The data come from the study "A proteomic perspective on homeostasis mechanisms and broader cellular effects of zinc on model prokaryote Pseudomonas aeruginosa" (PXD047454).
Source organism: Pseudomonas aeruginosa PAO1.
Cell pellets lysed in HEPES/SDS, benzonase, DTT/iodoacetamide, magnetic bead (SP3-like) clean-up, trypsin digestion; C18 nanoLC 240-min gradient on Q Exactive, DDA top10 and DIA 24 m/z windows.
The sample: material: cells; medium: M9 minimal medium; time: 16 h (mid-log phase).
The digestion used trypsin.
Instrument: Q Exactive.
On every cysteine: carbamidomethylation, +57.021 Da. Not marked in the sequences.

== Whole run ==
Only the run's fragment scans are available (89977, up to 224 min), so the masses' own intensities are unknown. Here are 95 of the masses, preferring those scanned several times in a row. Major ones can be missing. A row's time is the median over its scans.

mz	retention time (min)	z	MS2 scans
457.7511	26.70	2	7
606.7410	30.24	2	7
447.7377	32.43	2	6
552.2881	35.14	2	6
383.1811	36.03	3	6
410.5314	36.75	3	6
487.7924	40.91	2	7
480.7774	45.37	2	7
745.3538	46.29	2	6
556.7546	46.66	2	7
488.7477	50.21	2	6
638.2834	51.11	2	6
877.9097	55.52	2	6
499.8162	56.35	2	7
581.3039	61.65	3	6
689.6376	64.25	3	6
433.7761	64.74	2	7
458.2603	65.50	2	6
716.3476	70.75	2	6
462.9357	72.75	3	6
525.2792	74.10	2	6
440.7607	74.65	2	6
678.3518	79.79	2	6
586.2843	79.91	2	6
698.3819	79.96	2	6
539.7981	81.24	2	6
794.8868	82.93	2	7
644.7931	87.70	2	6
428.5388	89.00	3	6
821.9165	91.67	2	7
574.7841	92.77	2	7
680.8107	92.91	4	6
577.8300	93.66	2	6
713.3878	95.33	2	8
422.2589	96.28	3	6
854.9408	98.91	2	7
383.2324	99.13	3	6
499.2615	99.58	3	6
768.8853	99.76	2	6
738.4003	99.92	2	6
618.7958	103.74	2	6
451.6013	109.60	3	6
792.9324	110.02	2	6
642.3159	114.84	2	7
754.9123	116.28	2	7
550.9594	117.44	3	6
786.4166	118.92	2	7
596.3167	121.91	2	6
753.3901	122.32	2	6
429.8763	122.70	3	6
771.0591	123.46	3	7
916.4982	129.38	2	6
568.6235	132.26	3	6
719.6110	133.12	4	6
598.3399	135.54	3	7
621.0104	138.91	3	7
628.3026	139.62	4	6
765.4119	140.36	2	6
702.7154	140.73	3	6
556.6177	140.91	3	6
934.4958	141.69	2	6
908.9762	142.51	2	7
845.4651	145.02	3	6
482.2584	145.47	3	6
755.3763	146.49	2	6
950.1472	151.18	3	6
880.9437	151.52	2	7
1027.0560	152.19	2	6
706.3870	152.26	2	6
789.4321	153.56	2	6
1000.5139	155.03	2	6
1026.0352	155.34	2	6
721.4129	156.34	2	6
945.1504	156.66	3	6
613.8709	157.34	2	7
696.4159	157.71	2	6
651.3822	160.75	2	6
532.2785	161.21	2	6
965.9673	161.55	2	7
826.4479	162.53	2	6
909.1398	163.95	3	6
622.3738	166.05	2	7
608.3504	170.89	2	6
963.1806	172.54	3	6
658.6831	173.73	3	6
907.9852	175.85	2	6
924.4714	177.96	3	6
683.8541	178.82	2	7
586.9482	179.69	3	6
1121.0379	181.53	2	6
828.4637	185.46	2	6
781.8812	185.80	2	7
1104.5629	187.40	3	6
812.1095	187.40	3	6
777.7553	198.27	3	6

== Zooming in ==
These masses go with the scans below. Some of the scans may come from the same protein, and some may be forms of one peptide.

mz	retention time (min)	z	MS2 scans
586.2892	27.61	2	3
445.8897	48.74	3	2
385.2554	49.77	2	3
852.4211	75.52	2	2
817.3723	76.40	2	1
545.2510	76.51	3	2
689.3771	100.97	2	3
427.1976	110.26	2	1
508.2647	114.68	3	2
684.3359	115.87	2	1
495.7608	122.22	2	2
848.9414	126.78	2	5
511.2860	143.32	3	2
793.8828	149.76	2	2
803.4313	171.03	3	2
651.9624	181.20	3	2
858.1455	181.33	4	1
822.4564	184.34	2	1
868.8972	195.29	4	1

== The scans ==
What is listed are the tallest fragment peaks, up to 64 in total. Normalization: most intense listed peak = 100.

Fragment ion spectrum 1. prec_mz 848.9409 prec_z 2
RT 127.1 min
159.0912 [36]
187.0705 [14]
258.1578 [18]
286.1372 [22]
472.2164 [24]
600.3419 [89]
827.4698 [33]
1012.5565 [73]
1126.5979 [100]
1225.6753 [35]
Matches:
1. GEVWVNGQNLPQLSR (99%)
Ion assignments: imm(W) 159.0912, b(2) 187.0705, b(3) 286.1372, b(4) 472.2164, y(5) 600.3419, y(7) 827.4698, y(9) 1012.5565, y(10) 1126.5979, y(11) 1225.6753

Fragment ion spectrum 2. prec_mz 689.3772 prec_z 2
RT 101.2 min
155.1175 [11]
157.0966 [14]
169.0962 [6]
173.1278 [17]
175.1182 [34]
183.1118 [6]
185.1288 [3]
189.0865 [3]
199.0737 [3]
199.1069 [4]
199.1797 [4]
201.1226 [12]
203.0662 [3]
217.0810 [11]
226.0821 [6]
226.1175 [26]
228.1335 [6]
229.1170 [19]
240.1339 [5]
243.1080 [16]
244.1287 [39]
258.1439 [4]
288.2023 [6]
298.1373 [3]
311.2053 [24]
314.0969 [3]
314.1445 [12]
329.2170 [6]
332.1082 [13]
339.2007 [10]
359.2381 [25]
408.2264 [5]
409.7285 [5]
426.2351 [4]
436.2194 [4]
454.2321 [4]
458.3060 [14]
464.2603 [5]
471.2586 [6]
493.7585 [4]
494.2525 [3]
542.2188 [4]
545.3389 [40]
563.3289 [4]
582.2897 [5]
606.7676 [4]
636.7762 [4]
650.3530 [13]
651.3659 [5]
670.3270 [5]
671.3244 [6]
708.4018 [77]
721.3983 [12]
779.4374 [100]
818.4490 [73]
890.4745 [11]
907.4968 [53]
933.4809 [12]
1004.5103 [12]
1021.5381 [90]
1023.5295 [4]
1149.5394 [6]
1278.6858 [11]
Matches:
1. VGSINQAYSVAIR (99%)
Ion assignments: b(2) 157.0966, int SI-CO 173.1278, y(1) 175.1182, int SI-H2O 183.1118, int AI 185.1288, int SI 201.1226, b(3)-H2O 226.1175, int IN 228.1335, int GSI-H2O 240.1339, int NQ 243.1080, b(3) 244.1287, int GSI 258.1439, y(2) 288.2023, int NQA 314.1445, b(4)-H2O 339.2007, y(3) 359.2381, b(5)-NH3 454.2321, y(4) 458.3060, b(5) 471.2586, y(5) 545.3389, b(6)-NH3 582.2897, y(6) 708.4018, y(7) 779.4374, y(8)-NH3 890.4745, y(8) 907.4968, y(9)-NH3 1004.5103, y(9) 1021.5381, y(12) 1278.6858

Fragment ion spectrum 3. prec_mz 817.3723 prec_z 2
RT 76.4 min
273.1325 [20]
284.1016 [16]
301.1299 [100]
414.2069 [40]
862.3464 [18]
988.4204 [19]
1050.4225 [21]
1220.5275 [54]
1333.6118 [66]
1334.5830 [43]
Matches:
1. YHLGLSTPNSDNCR (90%)
Ion assignments: a(2) 273.1325, b(2) 301.1299, b(3) 414.2069, y(7) 862.3464, y(9) 1050.4225, y(11) 1220.5275, y(12) 1333.6118

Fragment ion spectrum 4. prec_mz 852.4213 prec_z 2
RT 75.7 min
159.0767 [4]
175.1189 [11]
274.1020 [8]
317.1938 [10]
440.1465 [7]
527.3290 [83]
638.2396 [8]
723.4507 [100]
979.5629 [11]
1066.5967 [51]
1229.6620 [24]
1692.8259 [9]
Matches:
1. SADSNYSQQPVPLAAR (99%)
Ion assignments: b(2) 159.0767, y(1) 175.1189, b(3) 274.1020, y(3) 317.1938, y(5) 527.3290, b(6) 638.2396, y(7) 723.4507, y(9) 979.5629, y(10) 1066.5967, y(11) 1229.6620

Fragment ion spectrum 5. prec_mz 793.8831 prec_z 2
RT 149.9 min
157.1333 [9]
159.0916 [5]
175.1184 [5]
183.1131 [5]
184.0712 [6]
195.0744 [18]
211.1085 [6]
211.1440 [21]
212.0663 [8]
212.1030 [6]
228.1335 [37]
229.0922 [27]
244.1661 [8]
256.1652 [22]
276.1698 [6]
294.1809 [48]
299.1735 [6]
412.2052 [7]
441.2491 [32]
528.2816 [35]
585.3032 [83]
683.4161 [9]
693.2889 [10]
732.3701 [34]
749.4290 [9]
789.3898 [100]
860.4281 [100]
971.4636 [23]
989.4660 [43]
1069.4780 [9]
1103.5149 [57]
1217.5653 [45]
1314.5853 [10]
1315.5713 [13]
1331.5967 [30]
Matches:
1. AALNNNEAGFGSFFK (99%)
Ion assignments: int LN 228.1335, int NN 229.0922, b(3) 256.1652, y(2)-H2O 276.1698, y(2) 294.1809, int ALN 299.1735, y(3) 441.2491, y(4) 528.2816, y(5) 585.3032, y(6) 732.3701, y(7) 789.3898, y(8) 860.4281, y(9)-H2O 971.4636, y(9) 989.4660, y(10) 1103.5149, y(11) 1217.5653, y(12) 1331.5967

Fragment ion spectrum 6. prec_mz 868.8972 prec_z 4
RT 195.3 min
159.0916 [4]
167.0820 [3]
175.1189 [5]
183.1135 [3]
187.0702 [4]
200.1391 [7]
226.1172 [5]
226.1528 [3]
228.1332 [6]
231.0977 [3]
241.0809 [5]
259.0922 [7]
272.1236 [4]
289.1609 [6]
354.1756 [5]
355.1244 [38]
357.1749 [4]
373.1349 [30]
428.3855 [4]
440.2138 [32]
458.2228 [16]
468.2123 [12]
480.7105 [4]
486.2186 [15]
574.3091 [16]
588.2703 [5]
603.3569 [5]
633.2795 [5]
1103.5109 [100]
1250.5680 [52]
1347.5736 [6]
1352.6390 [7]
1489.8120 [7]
Matches: not identified
Part of the spectrum fits: EENIFPMWDWVGGR (2+, m/z 868.40): y(1) 175.1189, b(2) 259.0922, y(3) 289.1609, b(3) 373.1349, b(4) 486.2186, y(5) 574.3091, y(9) 1103.5109

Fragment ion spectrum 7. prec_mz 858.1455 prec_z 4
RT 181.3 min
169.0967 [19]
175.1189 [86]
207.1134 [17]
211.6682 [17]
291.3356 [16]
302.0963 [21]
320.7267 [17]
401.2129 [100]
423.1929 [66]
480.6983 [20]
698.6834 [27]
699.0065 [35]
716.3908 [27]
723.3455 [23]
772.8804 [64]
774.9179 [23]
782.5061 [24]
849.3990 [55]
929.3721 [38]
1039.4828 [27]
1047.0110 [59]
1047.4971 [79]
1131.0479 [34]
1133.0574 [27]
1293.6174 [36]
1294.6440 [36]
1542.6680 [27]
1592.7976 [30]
Matches: unassigned

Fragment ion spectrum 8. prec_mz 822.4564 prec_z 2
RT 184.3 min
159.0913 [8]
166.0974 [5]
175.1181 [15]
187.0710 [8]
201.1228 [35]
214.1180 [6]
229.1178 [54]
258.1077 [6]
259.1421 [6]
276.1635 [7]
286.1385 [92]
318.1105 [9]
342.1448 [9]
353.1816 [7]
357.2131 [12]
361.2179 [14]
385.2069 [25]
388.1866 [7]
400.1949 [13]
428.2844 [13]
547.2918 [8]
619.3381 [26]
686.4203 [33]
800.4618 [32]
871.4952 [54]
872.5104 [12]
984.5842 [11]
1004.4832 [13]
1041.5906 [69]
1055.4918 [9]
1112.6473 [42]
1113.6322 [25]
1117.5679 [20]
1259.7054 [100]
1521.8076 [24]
Matches:
1. DLGVFAGLANPLTVTR (99%)
Ion assignments: y(1) 175.1181, a(2) 201.1228, b(2) 229.1178, y(2)-NH3 259.1421, y(2) 276.1635, b(3) 286.1385, a(4) 357.2131, b(4) 385.2069, y(6) 686.4203, y(7) 800.4618, y(8) 871.4952, y(9) 984.5842, y(10) 1041.5906, y(11) 1112.6473, y(12) 1259.7054

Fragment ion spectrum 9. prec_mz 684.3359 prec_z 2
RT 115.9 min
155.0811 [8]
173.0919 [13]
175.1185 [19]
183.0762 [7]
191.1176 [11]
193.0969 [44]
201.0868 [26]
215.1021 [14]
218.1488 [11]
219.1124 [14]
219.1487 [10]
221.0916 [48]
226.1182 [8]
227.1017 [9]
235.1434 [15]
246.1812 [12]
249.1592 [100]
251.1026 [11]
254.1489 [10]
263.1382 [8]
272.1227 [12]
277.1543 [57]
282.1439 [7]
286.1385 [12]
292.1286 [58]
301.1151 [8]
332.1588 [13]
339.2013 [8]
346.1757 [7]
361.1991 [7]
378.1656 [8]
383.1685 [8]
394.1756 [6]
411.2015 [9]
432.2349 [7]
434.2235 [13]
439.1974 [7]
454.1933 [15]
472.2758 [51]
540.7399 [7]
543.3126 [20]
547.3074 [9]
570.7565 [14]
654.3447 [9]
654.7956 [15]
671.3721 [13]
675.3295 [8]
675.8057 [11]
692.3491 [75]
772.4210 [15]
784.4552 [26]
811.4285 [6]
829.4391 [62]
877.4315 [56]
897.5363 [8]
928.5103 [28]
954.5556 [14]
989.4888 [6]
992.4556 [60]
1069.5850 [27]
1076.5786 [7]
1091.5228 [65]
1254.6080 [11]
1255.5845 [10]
Matches:
1. IYVDGQPYAWR (90%)
Ion assignments: y(1) 175.1185, a(2) 249.1592, int VDG 272.1227, b(2) 277.1543, int DGQ 301.1151, int PYA 332.1588, y(2) 361.1991, int YVD 378.1656, y(3) 432.2349, parent-H2O++ 675.3295, y(5) 692.3491, y(7) 877.4315, y(8) 992.4556, y(9) 1091.5228
Apparently also in the isolation window: GYAFVGPQLTDAK (2+, m/z 683.85): y(2) 218.1488, b(2) 221.0916, b(3) 292.1286, y(4) 434.2235, b(4) 439.1974, y(5) 547.3074, y(7) 772.4210, y(8) 829.4391, y(9) 928.5103

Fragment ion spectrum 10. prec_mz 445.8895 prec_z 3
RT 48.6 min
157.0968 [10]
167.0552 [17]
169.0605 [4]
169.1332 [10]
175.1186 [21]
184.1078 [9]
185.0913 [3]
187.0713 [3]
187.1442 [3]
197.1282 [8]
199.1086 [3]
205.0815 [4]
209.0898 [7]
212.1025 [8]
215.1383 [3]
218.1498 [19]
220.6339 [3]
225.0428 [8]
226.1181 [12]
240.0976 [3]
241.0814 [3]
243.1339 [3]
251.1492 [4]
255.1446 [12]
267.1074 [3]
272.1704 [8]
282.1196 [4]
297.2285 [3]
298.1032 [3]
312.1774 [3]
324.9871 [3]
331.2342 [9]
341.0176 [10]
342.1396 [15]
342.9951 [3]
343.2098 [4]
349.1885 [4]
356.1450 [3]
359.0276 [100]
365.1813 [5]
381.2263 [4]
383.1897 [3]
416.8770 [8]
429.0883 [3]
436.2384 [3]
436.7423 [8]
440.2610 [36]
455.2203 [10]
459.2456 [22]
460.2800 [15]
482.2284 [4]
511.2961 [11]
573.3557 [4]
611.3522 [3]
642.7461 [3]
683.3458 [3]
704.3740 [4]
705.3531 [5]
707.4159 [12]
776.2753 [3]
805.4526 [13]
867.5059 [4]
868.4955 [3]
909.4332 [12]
Matches:
1. SPNKPEEVLHAD (90%)
Ion assignments: a(2) 157.0968, b(2) 185.0913, y(2)-H2O 187.0713, y(2) 205.0815, y(3) 342.1396, y(11)+++ 416.8770, y(4) 455.2203, y(6) 683.3458, y(8) 909.4332

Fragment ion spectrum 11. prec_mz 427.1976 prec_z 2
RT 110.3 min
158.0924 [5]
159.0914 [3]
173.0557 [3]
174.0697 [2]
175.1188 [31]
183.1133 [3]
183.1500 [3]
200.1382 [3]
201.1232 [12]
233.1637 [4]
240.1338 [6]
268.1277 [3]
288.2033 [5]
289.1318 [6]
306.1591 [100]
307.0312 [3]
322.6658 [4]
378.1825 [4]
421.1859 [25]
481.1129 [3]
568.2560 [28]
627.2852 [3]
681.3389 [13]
Matches:
1. GDLFDMR (99%)
Ion assignments: y(1)-NH3 158.0924, b(2) 173.0557, y(1) 175.1188, b(3)-H2O 268.1277, y(2)-NH3 289.1318, y(2) 306.1591, y(3) 421.1859, y(4) 568.2560, y(5) 681.3389

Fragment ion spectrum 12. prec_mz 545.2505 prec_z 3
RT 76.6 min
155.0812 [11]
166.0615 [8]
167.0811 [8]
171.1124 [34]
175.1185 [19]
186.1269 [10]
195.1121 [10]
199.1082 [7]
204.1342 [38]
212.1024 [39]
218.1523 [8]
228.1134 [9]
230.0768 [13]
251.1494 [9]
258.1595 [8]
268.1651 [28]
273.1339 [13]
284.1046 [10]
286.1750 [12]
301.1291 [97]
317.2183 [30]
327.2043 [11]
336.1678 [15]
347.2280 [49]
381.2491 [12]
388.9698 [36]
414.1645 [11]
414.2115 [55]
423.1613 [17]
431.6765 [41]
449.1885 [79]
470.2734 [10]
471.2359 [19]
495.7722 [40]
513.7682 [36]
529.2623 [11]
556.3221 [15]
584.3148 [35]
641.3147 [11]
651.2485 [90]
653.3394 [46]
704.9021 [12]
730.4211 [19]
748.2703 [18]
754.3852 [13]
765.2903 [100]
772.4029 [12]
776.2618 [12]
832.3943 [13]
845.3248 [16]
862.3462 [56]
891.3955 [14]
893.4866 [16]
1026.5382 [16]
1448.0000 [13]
Same neutral mass as scan 3, in a different charge state and at about the same time. Recurring here: that scan's b(2), b(3) and y(7).
Matches:
1. YHLGLSTPNSDNCR (99%)
Ion assignments: int LG 171.1124, y(1) 175.1185, int TP 199.1082, int PN 212.1024, int DN 230.0768, int HL 251.1494, a(2) 273.1339, b(2) 301.1291, int PNSD 414.1645, b(3) 414.2115, y(7)-NH3++ 423.1613, y(7)++ 431.6765, y(3) 449.1885, b(4) 471.2359, a(5) 556.3221, b(5) 584.3148, y(5) 651.2485, b(6)-H2O 653.3394, y(6)-NH3 748.2703, b(7)-H2O 754.3852, y(6) 765.2903, b(7) 772.4029, y(7)-NH3 845.3248, y(7) 862.3462

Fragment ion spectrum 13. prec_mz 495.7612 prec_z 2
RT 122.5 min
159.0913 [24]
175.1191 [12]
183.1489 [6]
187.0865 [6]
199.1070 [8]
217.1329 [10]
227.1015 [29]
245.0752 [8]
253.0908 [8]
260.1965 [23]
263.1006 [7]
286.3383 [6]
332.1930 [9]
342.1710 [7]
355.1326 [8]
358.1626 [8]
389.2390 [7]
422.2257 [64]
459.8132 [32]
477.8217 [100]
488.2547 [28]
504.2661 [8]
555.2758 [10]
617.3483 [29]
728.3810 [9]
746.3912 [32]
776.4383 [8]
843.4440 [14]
Matches:
1. FPELDELK (99%)
Ion assignments: a(2) 217.1329, y(2) 260.1965, int ELD 358.1626, y(3) 389.2390, y(7)++ 422.2257, y(4) 504.2661, y(5) 617.3483, y(6)-H2O 728.3810, y(6) 746.3912, y(7) 843.4440

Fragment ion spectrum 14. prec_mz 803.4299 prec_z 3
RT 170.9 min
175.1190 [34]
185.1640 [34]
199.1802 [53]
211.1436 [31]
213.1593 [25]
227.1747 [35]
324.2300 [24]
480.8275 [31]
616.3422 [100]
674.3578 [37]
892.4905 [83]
Matches:
1. LPLLGVCLGHQSIGQ(+0.98)AFGGEVVR (30%)
2. LPLLGVCLGHQ(+0.98)SIGQAFGGEVVR (25%)
Ion assignments, taking the likeliest candidate: y(1) 175.1190, b(2) 211.1436, b(3) 324.2300, y(6) 616.3422

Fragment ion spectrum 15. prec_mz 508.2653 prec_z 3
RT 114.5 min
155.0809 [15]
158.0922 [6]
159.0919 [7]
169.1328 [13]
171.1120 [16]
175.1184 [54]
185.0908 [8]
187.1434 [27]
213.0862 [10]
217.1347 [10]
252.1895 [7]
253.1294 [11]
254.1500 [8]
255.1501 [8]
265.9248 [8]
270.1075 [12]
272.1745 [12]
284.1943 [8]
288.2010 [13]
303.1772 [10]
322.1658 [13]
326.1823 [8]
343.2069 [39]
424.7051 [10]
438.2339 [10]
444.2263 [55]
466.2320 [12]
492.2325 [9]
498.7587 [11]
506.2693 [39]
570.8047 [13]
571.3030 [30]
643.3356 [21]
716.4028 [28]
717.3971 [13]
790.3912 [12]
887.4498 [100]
Matches:
1. GIPDGPVPFHYPAR (99%)
Ion assignments: int GP 155.0809, y(1)-NH3 158.0922, b(2) 171.1120, y(1) 175.1184, int PD-CO 185.0908, int PD 213.0862, int GPV 254.1500, int PDG 270.1075, y(5)++ 322.1658, y(3)-NH3 326.1823, y(3) 343.2069, y(7)++ 444.2263, y(4) 506.2693, y(10)++ 570.8047, y(5) 643.3356, y(6) 790.3912, y(7) 887.4498

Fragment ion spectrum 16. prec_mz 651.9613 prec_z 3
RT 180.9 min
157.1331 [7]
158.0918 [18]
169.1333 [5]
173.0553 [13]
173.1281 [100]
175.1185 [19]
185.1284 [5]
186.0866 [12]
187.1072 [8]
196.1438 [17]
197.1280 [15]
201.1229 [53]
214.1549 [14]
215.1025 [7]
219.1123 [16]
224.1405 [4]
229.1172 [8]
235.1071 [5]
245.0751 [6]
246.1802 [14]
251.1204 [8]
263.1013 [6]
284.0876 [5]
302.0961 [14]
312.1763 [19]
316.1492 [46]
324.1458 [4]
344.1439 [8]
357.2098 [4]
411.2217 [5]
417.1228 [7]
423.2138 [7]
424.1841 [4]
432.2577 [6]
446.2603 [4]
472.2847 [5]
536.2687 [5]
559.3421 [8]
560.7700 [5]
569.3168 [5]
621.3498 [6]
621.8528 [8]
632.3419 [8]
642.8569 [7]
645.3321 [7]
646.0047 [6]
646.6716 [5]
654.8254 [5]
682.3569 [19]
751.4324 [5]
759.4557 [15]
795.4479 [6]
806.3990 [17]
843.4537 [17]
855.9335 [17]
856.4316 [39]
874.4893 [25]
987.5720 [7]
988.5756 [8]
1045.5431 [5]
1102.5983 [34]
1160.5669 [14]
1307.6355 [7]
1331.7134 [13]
Matches:
1. DGEDVMFDETFVHWVK (90%)
Ion assignments: b(2) 173.0553, y(2) 246.1802, b(3)-H2O 284.0876, b(3) 302.0961, b(4) 417.1228, y(3) 432.2577, y(4) 569.3168, y(8) 1045.5431, y(9) 1160.5669, y(10) 1307.6355
Apparently also in the isolation window: SLDLDSIIAEVK (2+, m/z 651.86): b(2) 201.1229, b(3) 316.1492, y(4) 446.2603, y(5) 559.3421, y(7) 759.4557, y(8) 874.4893, y(9) 987.5720, y(10) 1102.5983

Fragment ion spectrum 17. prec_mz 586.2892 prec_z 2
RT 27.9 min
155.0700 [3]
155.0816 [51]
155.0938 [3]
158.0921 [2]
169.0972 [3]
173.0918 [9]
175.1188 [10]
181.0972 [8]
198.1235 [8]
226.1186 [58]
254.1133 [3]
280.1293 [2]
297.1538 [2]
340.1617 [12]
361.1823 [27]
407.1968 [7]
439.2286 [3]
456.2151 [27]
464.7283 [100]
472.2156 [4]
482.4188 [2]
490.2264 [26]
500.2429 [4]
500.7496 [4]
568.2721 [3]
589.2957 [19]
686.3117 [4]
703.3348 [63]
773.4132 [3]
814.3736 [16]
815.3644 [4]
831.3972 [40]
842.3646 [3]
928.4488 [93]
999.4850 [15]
Matches:
1. ATAPQNVEGER (99%)
Ion assignments: b(2)-H2O 155.0816, y(1)-NH3 158.0921, int AP 169.0972, b(2) 173.0918, y(1) 175.1188, b(3)-H2O 226.1186, int APQ 297.1538, int PQN 340.1617, y(3) 361.1823, y(7)-H2O++ 407.1968, int PQNV 439.2286, y(8)-NH3++ 456.2151, y(8)++ 464.7283, y(4)-H2O 472.2156, y(4) 490.2264, y(9)++ 500.2429, int PQNVE 568.2721, y(5) 589.2957, y(6)-NH3 686.3117, y(6) 703.3348, y(7)-NH3 814.3736, y(7) 831.3972, y(8) 928.4488, y(9) 999.4850

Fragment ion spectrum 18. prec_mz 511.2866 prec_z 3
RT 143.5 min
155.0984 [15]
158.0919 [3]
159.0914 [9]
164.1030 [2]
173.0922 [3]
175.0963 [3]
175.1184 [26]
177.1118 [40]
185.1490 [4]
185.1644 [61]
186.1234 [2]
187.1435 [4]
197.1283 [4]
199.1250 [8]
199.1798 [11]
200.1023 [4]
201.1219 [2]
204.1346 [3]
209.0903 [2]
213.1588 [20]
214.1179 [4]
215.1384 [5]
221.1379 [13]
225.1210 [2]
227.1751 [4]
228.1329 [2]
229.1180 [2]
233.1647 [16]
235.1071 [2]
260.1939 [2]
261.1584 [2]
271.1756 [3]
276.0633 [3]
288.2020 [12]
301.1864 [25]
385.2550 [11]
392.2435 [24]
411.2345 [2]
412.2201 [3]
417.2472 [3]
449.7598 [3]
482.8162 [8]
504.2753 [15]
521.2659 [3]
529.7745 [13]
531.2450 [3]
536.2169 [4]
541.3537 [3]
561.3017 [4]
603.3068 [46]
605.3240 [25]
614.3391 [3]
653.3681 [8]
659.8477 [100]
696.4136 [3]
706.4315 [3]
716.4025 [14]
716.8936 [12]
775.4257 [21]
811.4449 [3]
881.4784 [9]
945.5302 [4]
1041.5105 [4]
Matches:
1. VILFCDIERPLR at M+1 (99%)
Ion assignments: y(1)-NH3 158.0919, y(1) 175.1184, a(2) 185.1644, int IL-CO 199.1798, int DI-CO 201.1219, b(2) 213.1588, int IL 227.1751, int DI 229.1180, int LF-CO 233.1647, int LF 261.1584, y(2)-NH3 271.1756, int CD 276.0633, y(2) 288.2020, y(3) 385.2550, y(6)++ 392.2435, y(7)++ 449.7598, y(8)++ 529.7745, int LFCD 536.2169, y(4) 541.3537, y(9)++ 603.3068, y(5)-NH3 653.3681, y(10)++ 659.8477, y(7)-NH3 881.4784, y(8)-NH3 1041.5105

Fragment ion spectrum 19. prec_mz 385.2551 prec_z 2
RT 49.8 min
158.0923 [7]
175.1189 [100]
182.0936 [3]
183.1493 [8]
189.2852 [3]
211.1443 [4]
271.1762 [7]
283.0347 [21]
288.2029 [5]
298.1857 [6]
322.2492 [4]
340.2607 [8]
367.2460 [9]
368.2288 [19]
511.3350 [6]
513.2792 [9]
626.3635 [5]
Matches: not identified

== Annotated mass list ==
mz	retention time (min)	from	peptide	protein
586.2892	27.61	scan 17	ATAPQNVEGER	lpxO2
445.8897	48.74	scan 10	SPNKPEEVLHAD	codB
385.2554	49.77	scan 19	not assigned	-
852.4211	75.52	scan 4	SADSNYSQQPVPLAAR	codB
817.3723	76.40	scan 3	YHLGLSTPNSDNCR	lpxO2
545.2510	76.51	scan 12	YHLGLSTPNSDNCR	lpxO2
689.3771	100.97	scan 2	VGSINQAYSVAIR	lpxO2
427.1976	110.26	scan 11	GDLFDMR	Intermembrane phospholipid transport system ATP-binding protein MlaF (Q9HVW1)
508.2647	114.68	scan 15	GIPDGPVPFHYPAR	Intermembrane phospholipid transport system ATP-binding protein MlaF (Q9HVW1)
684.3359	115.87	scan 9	IYVDGQPYAWR	lpxO2
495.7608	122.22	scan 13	FPELDELK	lpxO2
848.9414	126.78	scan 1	GEVWVNGQNLPQLSR	Intermembrane phospholipid transport system ATP-binding protein MlaF (Q9HVW1)
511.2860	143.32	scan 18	VILFCDIERPLR at M+1	lpxO2
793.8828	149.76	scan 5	AALNNNEAGFGSFFK	lpxO2
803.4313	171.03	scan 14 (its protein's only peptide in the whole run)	LPLLGVCLGHQSIGQ(+0.98)AFGGEVVR (only a guess)	trpG, if the peptide is right (rests on one peptide)
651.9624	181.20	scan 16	DGEDVMFDETFVHWVK	lpxO2
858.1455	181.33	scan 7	not assigned	-
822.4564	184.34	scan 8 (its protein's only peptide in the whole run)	DLGVFAGLANPLTVTR	trpG (rests on one peptide)
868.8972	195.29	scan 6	not assigned	-

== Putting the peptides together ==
- Scans 1, 11 and 15: 3 peptides of Intermembrane phospholipid transport system ATP-binding protein MlaF (PA4456, Q9HVW1). These scans cover residues 63-84 and 246-259 of its 269 residues.
- Scans 2, 3, 5, 9, 12, 13, 16, 17 and 18: 8 peptides of Lipopolysaccharide biosynthetic protein LpxO2 (lpxO2, Q9I522). These scans cover residues 67-74, 95-109, 171-211, 219-230 and 248-271 of its 312 residues.
- Scans 4 and 10: 2 peptides of Cytosine permease (codB, Q9I679). These scans cover residues 2-17 and 405-416 of its 416 residues.